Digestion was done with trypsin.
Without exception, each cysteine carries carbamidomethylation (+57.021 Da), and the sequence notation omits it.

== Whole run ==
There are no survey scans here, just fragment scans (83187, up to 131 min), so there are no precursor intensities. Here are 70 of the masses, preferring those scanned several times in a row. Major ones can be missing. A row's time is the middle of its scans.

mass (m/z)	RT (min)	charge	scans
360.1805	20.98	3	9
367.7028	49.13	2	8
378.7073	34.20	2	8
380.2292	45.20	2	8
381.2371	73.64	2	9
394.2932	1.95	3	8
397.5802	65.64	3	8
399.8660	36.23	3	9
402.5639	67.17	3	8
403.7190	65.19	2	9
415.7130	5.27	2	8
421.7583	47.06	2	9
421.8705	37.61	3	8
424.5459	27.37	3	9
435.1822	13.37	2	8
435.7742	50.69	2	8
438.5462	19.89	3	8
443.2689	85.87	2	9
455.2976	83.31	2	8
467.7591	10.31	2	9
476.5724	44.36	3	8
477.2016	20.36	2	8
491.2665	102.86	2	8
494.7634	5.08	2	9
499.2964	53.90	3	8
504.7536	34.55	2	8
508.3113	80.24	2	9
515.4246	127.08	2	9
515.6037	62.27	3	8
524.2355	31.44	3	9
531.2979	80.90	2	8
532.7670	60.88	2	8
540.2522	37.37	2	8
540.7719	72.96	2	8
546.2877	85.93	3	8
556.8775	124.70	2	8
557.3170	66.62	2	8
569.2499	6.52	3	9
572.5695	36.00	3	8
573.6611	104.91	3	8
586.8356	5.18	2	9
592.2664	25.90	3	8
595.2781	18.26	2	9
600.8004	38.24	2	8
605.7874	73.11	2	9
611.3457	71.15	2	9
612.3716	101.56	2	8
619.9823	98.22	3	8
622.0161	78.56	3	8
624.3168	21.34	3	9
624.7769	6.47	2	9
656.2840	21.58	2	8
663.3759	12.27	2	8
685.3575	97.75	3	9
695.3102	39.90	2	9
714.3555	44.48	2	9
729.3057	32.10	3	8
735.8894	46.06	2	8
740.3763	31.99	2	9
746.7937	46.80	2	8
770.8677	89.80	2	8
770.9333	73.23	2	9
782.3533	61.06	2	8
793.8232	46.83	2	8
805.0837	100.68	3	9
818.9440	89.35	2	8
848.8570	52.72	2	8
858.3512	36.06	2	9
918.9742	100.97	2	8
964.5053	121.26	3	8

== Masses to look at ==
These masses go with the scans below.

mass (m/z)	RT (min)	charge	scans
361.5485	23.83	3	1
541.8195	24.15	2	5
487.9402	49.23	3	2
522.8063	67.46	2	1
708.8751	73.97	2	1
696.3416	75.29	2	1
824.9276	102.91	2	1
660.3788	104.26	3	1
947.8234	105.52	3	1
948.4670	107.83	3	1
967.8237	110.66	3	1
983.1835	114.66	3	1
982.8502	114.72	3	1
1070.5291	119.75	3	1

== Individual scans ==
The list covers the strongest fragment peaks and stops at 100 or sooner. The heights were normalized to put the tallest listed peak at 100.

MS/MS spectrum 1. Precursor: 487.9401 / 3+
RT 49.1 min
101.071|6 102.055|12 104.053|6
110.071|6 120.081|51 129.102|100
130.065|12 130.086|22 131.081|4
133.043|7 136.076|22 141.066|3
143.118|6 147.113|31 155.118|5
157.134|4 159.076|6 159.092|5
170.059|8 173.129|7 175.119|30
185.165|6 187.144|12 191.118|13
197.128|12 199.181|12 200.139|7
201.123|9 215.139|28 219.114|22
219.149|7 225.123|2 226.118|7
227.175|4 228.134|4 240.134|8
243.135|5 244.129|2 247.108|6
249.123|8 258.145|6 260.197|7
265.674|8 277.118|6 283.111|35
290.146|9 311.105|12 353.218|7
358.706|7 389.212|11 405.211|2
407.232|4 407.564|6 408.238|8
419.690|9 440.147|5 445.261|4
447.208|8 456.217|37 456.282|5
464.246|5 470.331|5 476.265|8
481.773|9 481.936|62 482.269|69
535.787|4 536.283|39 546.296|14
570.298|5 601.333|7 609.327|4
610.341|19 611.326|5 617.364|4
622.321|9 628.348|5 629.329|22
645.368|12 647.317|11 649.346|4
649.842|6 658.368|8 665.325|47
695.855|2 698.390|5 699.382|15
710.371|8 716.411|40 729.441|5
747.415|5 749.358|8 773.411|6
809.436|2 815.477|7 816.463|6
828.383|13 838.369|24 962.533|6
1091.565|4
Proposed sequence: ELKEFVADRLNK - 0.99
Fragment assignments:
102.055  a1+
120.081  immonium F
129.102  y1-H2O+
130.086  y1-NH3+
131.081  y2++
147.113  y1+
200.139  internal LN-CO
215.139  a2+
225.123  b2-H2O+
228.134  internal LN
240.134  internal KE-H2O
243.135  b2+
244.129  y2-NH3+
249.123  internal EF-CO
258.145  internal KE
265.674  y4++
277.118  internal EF
353.218  b3-H2O+
358.706  y6++
405.211  internal KEF
407.232  y10+++
407.564  y10+++ isotope
408.238  y7++
481.773  y8++
481.936  p-H2O+++
482.269  p-NH3+++
535.787  b9-H2O++
536.283  b9-NH3++
546.296  y9++
601.333  b10++
610.341  y10++
628.348  y5-NH3+
629.329  b5-H2O+
645.368  y5+
649.346  b11-H2O++
649.842  b11-NH3++
658.368  y11-NH3++
698.390  y6-H2O+
699.382  y6-NH3+
716.411  y6+
815.477  y7+
962.533  y8+
1091.565  y9+

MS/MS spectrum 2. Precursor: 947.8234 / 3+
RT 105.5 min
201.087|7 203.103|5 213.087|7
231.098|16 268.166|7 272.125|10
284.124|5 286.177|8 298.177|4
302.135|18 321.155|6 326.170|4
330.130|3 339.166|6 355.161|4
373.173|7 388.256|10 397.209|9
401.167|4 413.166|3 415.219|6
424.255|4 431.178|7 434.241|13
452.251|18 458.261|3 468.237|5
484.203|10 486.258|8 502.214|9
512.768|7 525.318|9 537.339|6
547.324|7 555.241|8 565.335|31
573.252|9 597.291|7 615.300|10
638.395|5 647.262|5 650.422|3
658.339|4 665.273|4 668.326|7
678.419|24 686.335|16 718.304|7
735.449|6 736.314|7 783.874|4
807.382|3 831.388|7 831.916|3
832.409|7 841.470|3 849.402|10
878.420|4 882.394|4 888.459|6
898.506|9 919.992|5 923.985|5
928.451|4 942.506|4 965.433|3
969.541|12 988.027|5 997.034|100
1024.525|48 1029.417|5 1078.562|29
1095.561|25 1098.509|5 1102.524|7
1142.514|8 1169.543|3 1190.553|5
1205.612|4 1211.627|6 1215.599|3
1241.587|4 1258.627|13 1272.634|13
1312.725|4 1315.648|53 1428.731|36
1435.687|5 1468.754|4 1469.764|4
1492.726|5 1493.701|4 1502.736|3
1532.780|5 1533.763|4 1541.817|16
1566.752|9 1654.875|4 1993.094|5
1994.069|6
Proposed sequence: AITEAEAYPGPSLIIGYAPCELHGIAK - 0.99
Fragment assignments:
201.087  internal EA
203.103  internal TE-CO
213.087  internal TE-H2O
231.098  internal TE
268.166  b3-H2O+
272.125  internal AEA
284.124  internal TEA-H2O
286.177  b3+
298.177  internal PSL
302.135  internal TEA
330.130  internal EAE
339.166  internal PGPS
388.256  y4+
397.209  b4-H2O+
401.167  internal EAEA
415.219  b4+
431.178  internal TEAE
452.251  internal PGPSL
458.261  a5+
486.258  b5+
512.768  y9++
525.318  y5+
565.335  internal PGPSLI
597.291  b6-H2O+
615.300  b6+
638.395  y6+
658.339  a7+
668.326  b7-H2O+
686.335  b7+
831.388  b8-H2O+
849.402  b8+
919.992  y17++
928.451  b9-H2O+
988.027  y19-H2O++
997.034  y19++
1024.525  y9+
1078.562  y20++
1095.561  y10+
1169.543  b12-H2O+
1205.612  y23-NH3++
1241.587  y11-NH3+
1258.627  y11+
1315.648  y12+
1428.731  y13+
1541.817  y14+

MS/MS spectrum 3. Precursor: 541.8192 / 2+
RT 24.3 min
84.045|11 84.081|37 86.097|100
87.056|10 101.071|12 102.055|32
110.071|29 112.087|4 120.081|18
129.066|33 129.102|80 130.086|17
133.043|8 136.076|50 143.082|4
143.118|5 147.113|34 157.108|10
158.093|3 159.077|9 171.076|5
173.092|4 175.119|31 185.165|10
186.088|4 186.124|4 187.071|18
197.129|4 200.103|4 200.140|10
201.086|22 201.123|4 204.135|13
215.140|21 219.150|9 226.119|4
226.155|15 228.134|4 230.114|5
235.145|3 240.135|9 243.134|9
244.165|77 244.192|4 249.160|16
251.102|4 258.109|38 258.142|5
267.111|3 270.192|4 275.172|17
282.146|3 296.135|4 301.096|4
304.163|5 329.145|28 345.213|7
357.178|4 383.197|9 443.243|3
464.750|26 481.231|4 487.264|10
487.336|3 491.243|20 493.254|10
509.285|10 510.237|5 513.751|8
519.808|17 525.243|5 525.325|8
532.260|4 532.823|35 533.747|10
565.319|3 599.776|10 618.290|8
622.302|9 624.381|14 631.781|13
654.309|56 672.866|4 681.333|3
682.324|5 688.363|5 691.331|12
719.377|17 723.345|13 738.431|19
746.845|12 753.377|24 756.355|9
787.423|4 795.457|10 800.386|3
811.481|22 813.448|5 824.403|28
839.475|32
Proposed sequence: RLPSAVNTPK - 0.99
Fragment assignments:
84.081  immonium K-NH3
86.097  immonium L/I
87.056  immonium N
112.087  immonium R-NH3
129.102  y1-H2O+
130.086  y1-NH3+
147.113  y1+
226.155  y2-H2O+
244.165  y2+
270.192  b2+
345.213  y3+
624.381  b6+
738.431  b7+
811.481  a8+
813.448  y8+
839.475  b8+

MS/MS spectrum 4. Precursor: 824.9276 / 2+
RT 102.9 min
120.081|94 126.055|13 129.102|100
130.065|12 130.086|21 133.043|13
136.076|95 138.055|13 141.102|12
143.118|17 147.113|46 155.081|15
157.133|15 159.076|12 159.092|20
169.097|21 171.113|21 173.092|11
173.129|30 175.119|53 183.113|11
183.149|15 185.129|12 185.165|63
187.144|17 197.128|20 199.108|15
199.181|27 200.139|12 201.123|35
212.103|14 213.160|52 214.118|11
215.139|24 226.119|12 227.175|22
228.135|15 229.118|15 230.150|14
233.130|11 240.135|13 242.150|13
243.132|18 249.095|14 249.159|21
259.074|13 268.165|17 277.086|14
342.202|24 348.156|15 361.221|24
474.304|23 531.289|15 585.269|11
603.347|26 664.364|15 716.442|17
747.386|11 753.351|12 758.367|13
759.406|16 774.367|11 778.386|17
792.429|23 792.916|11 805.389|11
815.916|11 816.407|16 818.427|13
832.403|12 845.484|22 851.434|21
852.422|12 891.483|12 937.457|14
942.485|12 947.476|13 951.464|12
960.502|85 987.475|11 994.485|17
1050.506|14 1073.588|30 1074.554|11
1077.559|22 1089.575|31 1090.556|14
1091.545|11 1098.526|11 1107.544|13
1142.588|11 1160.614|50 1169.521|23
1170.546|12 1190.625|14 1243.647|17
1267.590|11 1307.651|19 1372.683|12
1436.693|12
Proposed sequence: VLEM[Oxidation]SIDELELSVR - 0.99
Fragment assignments:
175.119  y1+
185.165  a2+
213.160  b2+
342.202  b3+
361.221  y3+
474.304  y4+
603.347  y5+
815.916  p-H2O++
816.407  p-NH3++
942.485  y8-H2O+
960.502  y8+
1073.588  y9+
1160.614  y10+
1243.647  y11-CH4SO+
1307.651  y11+
1436.693  y12+

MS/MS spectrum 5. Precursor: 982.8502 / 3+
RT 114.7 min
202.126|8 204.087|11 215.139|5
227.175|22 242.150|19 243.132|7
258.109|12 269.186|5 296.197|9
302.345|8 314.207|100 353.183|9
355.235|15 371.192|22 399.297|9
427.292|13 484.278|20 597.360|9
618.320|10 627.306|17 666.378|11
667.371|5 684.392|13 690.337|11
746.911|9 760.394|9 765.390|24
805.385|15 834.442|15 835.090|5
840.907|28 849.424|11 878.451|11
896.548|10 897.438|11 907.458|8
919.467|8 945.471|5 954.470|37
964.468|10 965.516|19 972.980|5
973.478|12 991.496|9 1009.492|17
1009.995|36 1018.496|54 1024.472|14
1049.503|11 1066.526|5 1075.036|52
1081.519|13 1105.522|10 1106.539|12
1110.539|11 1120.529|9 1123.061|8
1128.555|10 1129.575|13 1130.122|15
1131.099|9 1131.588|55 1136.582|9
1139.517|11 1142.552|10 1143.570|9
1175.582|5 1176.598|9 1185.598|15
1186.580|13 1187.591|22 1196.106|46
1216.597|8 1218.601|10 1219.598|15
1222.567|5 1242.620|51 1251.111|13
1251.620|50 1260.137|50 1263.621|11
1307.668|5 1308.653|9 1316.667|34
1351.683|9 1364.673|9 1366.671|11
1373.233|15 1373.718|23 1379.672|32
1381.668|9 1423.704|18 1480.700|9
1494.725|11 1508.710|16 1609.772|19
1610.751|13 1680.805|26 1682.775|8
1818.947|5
Proposed sequence: TVLIQELIQNIATEHGGYSIFTGVGER at M+1 - 0.99
Fragment assignments:
215.139  internal EL-CO
227.175  internal LI
242.150  internal IQ
243.132  internal EL
258.109  internal QE
296.197  b3-H2O+
314.207  b3+
353.183  internal IQE-H2O
355.235  internal LIQ
371.192  internal IQE
399.297  a4+
427.292  b4+
484.278  internal LIQE
618.320  y6+
666.378  b6-H2O+
667.371  b6-NH3+
684.392  b6+
690.337  y13++
765.390  y7+
805.385  y15++
840.907  y16++
897.438  y17++
945.471  y18-H2O++
954.470  y18++
965.516  y9+
1009.492  y19-H2O++
1009.995  y19-NH3++
1018.496  y19++
1066.526  y20-NH3++
1075.036  y20++
1110.539  y10-H2O+
1123.061  y21-NH3++
1128.555  y10+
1131.588  y21++
1185.598  y11+
1187.591  y22-NH3++
1196.106  y22++
1242.620  y12+
1251.111  y23-H2O++
1251.620  y23-NH3++
1260.137  y23++
1307.668  y24-H2O++
1316.667  y24++
1373.233  y25++
1379.672  y13+
1508.710  y14+
1609.772  y15+
1680.805  y16+

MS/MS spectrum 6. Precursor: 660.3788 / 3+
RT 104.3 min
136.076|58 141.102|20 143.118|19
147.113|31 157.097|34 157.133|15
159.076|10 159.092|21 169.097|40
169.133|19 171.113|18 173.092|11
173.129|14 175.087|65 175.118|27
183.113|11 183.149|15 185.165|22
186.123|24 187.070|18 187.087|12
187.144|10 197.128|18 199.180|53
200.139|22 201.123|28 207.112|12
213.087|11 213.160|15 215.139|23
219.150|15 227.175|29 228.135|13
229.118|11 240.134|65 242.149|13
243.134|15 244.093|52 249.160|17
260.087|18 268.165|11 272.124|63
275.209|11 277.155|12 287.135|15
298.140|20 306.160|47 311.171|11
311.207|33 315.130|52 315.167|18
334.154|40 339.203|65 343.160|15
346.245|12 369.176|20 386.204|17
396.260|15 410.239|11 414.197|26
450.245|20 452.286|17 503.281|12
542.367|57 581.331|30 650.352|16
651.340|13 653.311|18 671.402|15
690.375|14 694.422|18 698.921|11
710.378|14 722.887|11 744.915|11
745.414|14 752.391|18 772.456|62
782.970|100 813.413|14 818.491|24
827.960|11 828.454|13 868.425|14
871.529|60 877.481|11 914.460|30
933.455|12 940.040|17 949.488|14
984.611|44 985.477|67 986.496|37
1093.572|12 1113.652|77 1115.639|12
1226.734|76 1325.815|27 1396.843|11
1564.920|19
Proposed sequence: VGDAAPAAVIELVTEPVAKK at M+1 - 0.99
Fragment assignments:
147.113  y1+
157.097  b2+
240.134  internal AAP
242.149  internal AAV
244.093  internal GDA
268.165  internal PVA
272.124  b3+
275.209  y2+
311.171  internal AAPA
315.130  internal GDAA
315.167  a4+
339.203  internal PAAV
343.160  b4+
346.245  y3+
386.204  a5+
396.260  internal PVAK
414.197  b5+
452.286  internal PAAVI
542.367  y5+
581.331  internal PAAVIE
671.402  y6+
698.921  y13++
752.391  b9+
772.456  y7+
782.970  y15++
818.491  y16++
871.529  y8+
940.040  y19++
984.611  y9+
1113.652  y10+
1226.734  y11+
1325.815  y12+
1396.843  y13+
1564.920  y15+

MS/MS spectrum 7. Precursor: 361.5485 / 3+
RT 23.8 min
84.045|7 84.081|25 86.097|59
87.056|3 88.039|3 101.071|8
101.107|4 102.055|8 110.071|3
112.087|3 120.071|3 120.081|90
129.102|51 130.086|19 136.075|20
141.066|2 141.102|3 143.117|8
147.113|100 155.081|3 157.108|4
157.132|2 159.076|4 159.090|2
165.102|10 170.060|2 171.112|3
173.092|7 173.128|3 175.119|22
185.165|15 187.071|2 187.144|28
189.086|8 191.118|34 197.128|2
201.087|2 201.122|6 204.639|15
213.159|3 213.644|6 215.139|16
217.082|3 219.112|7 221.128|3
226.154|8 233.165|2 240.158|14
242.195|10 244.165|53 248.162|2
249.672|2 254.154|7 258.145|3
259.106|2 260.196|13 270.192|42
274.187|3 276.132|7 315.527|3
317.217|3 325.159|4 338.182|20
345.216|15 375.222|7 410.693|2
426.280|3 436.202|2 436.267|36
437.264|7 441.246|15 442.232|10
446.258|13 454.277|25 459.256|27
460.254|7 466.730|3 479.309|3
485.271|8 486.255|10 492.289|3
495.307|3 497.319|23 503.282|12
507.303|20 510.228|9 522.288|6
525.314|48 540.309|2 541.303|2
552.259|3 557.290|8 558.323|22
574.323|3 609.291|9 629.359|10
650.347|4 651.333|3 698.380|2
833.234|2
Same neutral mass as scan 3, at another charge. The peaks in common include scan 3's b2+, y1+, y2+ and y3+.
Proposed sequence: RLPSAVNTPK - 0.99
Fragment assignments:
84.081  immonium K-NH3
86.097  immonium L/I
87.056  immonium N
101.107  immonium K
112.087  immonium R-NH3
129.102  y1-H2O+
130.086  y1-NH3+
141.066  internal SA-H2O
143.117  internal AV-CO
147.113  y1+
159.076  internal SA
171.112  internal AV
175.119  b3-H2O++
221.128  y4-H2O++
226.154  y2-H2O+
242.195  a2+
244.165  y2+
254.154  b5-H2O++
258.145  internal SAV
270.192  b2+
345.216  y3+
426.280  a4+
436.267  b4-H2O+
441.246  y4-H2O+
442.232  y4-NH3+
454.277  b4+
459.256  y4+
460.254  b9-NH3++
497.319  a5+
507.303  b5-H2O+
525.314  b5+
540.309  y5-H2O+
541.303  y5-NH3+
558.323  y5+
629.359  y6+
698.380  y7-H2O+

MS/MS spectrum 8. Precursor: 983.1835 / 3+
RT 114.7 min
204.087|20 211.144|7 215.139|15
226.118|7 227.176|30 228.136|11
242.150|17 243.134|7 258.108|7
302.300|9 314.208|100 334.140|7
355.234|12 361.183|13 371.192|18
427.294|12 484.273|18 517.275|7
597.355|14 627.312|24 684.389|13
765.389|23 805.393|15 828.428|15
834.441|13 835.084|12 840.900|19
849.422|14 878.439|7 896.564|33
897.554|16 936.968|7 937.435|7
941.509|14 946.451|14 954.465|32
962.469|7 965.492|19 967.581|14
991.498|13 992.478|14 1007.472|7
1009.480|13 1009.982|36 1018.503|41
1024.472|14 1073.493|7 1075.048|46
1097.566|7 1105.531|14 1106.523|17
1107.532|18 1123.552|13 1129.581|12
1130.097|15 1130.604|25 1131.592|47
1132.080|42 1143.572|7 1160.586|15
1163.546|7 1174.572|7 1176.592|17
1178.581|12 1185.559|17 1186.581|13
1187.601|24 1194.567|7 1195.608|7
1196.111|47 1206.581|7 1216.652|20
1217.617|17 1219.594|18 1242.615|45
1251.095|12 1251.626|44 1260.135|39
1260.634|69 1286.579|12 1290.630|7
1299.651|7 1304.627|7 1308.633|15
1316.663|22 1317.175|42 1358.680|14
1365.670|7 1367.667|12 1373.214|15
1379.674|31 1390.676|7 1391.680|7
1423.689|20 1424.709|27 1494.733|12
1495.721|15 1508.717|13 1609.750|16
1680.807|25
Proposed sequence: TVLIQELIQNIATEHGGYSIFTGVGER at M+2 - 0.99
Fragment assignments:
215.139  internal EL-CO
227.176  internal LI
228.136  internal NI
242.150  internal IQ
243.134  internal EL
258.108  internal QE
314.208  b3+
355.234  internal LIQ
361.183  y3+
371.192  internal IQE
427.294  b4+
517.275  y5+
684.389  b6+
765.389  y7+
805.393  y15++
840.900  y16++
954.465  y18++
965.492  y9+
1009.480  y19-H2O++
1009.982  y19-NH3++
1018.503  y19++
1075.048  y20++
1131.592  y21++
1187.601  y22-NH3++
1196.111  y22++
1242.615  y12+
1251.626  y23-NH3++
1260.135  y23++
1260.634  y23++ isotope
1316.663  y24++
1317.175  y24++ isotope
1373.214  y25++
1379.674  y13+
1508.717  y14+
1609.750  y15+
1680.807  y16+

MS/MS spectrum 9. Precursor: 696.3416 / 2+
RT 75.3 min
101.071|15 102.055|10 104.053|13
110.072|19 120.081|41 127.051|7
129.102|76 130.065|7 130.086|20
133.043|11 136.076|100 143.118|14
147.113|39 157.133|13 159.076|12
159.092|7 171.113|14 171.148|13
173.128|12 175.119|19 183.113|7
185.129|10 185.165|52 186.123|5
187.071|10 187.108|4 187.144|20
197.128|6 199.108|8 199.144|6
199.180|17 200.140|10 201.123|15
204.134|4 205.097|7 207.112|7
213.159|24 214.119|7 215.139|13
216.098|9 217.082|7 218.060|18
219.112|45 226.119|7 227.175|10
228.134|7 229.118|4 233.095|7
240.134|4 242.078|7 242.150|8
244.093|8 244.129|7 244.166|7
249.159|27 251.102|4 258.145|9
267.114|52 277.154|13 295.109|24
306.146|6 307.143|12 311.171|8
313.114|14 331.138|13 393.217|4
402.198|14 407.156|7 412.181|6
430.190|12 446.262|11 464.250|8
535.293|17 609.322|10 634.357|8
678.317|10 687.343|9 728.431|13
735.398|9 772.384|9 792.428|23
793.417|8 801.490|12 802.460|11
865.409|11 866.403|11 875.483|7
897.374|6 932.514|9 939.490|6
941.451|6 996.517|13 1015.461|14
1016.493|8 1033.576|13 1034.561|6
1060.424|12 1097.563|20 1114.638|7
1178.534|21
Proposed sequence: YMTGFGTVAAM[Oxidation]VK - 0.99
Fragment assignments:
104.053  immonium M
120.081  immonium F
129.102  y1-H2O+
130.086  y1-NH3+
136.076  immonium Y
147.113  y1+
240.134  internal GTV-H2O
242.150  internal VAA
258.145  internal GTV
267.114  a2+
295.109  b2+
306.146  internal TGF
393.217  y3+
464.250  y4+
535.293  y5+
634.357  y6+
687.343  p-H2O++
728.431  y8-CH4SO+
735.398  y7+
792.428  y8+
932.514  y10-CH4SO+
939.490  y9+
996.517  y10+
1097.563  y11+

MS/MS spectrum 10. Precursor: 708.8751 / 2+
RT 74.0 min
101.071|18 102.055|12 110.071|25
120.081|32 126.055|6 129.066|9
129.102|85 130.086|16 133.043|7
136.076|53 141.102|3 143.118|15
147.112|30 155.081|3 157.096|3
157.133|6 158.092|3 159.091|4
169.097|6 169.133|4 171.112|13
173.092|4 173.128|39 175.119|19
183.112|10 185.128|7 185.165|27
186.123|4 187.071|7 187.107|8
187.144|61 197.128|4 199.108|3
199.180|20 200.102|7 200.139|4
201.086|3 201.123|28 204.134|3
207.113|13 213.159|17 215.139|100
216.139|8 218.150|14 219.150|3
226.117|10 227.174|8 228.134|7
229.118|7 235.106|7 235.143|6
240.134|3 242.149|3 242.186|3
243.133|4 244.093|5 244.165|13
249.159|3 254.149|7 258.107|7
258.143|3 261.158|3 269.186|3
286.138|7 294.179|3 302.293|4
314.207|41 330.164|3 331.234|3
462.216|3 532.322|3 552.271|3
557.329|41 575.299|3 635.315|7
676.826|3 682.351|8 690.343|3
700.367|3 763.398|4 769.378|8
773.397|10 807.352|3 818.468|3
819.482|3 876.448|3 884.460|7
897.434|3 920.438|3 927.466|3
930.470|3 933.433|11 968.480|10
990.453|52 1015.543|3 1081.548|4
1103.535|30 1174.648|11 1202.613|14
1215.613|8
Proposed sequence: TLVLGCTDPEIAK - 0.99
Fragment assignments:
102.055  immonium E
129.102  y1-H2O+
130.086  y1-NH3+
133.043  immonium C(cam)
147.112  y1+
187.144  a2+
197.128  b2-H2O+
200.139  y2-H2O+
201.123  y2-NH3+
215.139  b2+
218.150  y2+
314.207  b3+
331.234  y3+
552.271  y10++
557.329  y5+
773.397  y7+
933.433  y8+
990.453  y9+
1103.535  y10+
1202.613  y11+

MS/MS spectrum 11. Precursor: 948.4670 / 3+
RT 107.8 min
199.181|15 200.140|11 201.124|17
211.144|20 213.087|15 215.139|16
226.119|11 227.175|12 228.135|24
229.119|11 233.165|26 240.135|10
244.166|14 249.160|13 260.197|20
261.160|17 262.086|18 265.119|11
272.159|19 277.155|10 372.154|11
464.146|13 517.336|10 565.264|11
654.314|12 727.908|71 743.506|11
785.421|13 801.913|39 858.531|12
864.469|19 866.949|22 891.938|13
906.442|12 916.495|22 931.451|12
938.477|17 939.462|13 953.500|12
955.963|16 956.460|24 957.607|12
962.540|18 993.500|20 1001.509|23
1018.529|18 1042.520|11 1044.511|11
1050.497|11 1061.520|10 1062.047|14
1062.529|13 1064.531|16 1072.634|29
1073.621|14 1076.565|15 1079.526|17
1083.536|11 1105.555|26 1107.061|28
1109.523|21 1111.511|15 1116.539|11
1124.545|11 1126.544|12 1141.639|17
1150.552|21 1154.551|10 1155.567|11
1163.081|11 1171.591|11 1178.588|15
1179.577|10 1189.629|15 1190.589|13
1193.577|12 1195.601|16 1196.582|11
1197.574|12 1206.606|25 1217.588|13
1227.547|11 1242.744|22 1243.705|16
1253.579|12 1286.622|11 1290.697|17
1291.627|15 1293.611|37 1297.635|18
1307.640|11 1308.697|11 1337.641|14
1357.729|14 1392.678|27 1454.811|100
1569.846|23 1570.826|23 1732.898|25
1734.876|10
Proposed sequence: AVTCSDSSGFVYDPDGIDVDLLKEIK - 0.90
Fragment assignments:
244.166  a3+
260.197  y2+
272.159  b3+
464.146  internal TCSD
517.336  y4+
727.908  y13++
743.506  y6+
785.421  y14++
858.531  y7+
866.949  y15++
916.495  y16++
957.607  y8+
1018.529  y18++
1062.047  y19++
1072.634  y9+
1105.555  y20++
1154.551  y21-NH3++
1163.081  y21++
1197.574  y22-H2O++
1206.606  y22++
1242.744  y11+
1286.622  y23++
1454.811  y13+
1569.846  y14+
1732.898  y15+

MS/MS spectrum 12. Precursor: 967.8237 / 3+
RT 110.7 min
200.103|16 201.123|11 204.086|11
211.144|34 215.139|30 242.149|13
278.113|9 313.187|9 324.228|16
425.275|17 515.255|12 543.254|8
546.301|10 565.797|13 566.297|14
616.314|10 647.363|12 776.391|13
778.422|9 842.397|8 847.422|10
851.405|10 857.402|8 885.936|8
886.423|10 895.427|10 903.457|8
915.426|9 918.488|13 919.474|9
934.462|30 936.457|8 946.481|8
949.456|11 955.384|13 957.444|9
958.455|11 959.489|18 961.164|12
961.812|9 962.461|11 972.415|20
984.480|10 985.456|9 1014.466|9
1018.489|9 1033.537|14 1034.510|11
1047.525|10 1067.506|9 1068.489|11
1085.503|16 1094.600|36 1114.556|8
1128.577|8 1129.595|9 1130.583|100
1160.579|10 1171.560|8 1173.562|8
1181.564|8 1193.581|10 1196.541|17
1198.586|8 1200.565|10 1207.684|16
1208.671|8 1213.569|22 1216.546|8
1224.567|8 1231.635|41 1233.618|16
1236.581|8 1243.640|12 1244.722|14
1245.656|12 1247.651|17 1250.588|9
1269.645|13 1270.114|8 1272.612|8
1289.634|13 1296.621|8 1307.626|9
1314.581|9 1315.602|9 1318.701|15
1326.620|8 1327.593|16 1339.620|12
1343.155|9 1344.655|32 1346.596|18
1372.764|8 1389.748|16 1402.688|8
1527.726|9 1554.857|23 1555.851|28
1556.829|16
Proposed sequence: GAALGQNDNMLQMPIITPVSAETWNVK at M+3 - 0.99
Fragment assignments:
200.103  b3+
242.149  internal ALG
313.187  b4+
324.228  internal PII
425.275  internal PIIT
546.301  y4+
565.797  y10++
566.297  y10++ isotope
616.314  y11++
647.363  y5+
776.391  y6+
847.422  y7+
934.462  y8+
955.384  b10-NH3+
961.164  p-NH3+++
972.415  b10+
1033.537  y9+
1067.506  b11-H2O+
1068.489  b11-NH3+
1085.503  b11+
1130.583  y10+
1196.541  b12-NH3+
1213.569  b12+
1231.635  y11+
1327.593  b13-NH3+
1554.857  y14+
1555.851  y14+ isotope

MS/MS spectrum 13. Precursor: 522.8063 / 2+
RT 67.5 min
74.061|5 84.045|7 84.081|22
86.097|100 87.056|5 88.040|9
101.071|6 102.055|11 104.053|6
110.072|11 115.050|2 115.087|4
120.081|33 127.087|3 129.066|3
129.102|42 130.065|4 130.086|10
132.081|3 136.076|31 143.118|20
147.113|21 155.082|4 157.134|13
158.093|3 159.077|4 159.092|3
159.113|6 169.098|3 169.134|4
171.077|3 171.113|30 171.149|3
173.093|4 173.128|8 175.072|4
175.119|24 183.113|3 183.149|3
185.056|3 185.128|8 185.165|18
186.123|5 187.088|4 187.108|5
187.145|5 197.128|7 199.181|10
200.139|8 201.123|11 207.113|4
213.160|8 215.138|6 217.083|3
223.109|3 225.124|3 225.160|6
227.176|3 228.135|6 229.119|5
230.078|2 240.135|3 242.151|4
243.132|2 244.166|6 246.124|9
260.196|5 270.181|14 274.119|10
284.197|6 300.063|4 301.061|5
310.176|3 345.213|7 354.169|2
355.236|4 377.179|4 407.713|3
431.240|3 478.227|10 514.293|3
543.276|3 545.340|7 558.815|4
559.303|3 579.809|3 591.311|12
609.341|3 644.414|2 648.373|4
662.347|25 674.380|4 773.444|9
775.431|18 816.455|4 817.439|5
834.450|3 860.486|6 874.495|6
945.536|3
Proposed sequence: VAVLALTSDR - 0.99
Fragment assignments:
74.061  immonium T
86.097  immonium L/I
88.040  immonium D
143.118  a2+
158.093  y1-NH3+
171.113  b2+
175.119  y1+
270.181  b3+
284.197  internal AVL
355.236  internal AVLA
377.179  y3+
478.227  y4+
514.293  p-NH3++
591.311  y5+
662.347  y6+
775.431  y7+
874.495  y8+
945.536  y9+

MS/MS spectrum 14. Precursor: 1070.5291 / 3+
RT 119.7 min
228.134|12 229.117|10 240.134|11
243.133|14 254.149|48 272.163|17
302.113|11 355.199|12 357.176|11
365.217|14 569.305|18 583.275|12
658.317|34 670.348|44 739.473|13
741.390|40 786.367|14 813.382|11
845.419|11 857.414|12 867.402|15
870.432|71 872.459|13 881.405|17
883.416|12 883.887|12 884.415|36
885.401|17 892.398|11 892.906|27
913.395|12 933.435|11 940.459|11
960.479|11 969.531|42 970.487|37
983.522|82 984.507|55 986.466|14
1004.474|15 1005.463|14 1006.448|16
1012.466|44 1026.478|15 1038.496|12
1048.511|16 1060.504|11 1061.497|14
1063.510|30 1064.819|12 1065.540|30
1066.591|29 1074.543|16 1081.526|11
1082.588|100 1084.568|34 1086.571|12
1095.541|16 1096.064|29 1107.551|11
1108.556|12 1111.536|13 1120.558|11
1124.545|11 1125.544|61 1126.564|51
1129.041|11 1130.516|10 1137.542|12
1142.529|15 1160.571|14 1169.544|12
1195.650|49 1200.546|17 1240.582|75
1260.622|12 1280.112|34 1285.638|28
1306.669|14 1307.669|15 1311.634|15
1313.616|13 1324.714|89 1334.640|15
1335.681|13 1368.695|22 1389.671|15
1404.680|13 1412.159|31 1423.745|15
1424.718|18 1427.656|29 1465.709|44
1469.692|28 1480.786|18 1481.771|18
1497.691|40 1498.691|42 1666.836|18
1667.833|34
Proposed sequence: VSAERDPEQIDWANDGVEIVLEATGFFAK at M+3 - 0.99
Fragment assignments:
229.117  internal ID
240.134  b3-H2O+
243.133  internal EI
302.113  internal DW
357.176  internal QID
365.217  y3+
569.305  y5+
658.317  b6+
670.348  y6+
741.390  y7+
870.432  y8+
883.887  b16-NH3++
884.415  b8+
892.398  b16++
892.906  b16++ isotope
933.435  b17-NH3++
983.522  y9+
1006.448  b18++
1012.466  b9+
1063.510  p-H2O+++
1065.540  y10-NH3+
1082.588  y10+
1107.551  b10-H2O+
1108.556  b10-H2O+ isotope
1125.544  b10+
1160.571  b21-NH3++
1195.650  y11+
1240.582  b11+
1260.622  b23-NH3++
1307.669  y12-NH3+
1324.714  y12+
1469.692  a13+
1480.786  y14+
1497.691  b13+
1498.691  b13+ isotope

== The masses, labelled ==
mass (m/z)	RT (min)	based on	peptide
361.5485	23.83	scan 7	RLPSAVNTPK
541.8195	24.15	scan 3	RLPSAVNTPK
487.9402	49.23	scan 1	ELKEFVADRLNK
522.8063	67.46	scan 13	VAVLALTSDR
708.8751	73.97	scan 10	TLVLGCTDPEIAK
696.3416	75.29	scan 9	YMTGFGTVAAM[Oxidation]VK
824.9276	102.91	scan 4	VLEM[Oxidation]SIDELELSVR
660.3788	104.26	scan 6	VGDAAPAAVIELVTEPVAKK at M+1
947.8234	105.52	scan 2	AITEAEAYPGPSLIIGYAPCELHGIAK
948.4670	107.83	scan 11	AVTCSDSSGFVYDPDGIDVDLLKEIK
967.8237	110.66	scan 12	GAALGQNDNMLQMPIITPVSAETWNVK at M+3
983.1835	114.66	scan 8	TVLIQELIQNIATEHGGYSIFTGVGER at M+2
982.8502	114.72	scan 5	TVLIQELIQNIATEHGGYSIFTGVGER at M+1
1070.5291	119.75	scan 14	VSAERDPEQIDWANDGVEIVLEATGFFAK at M+3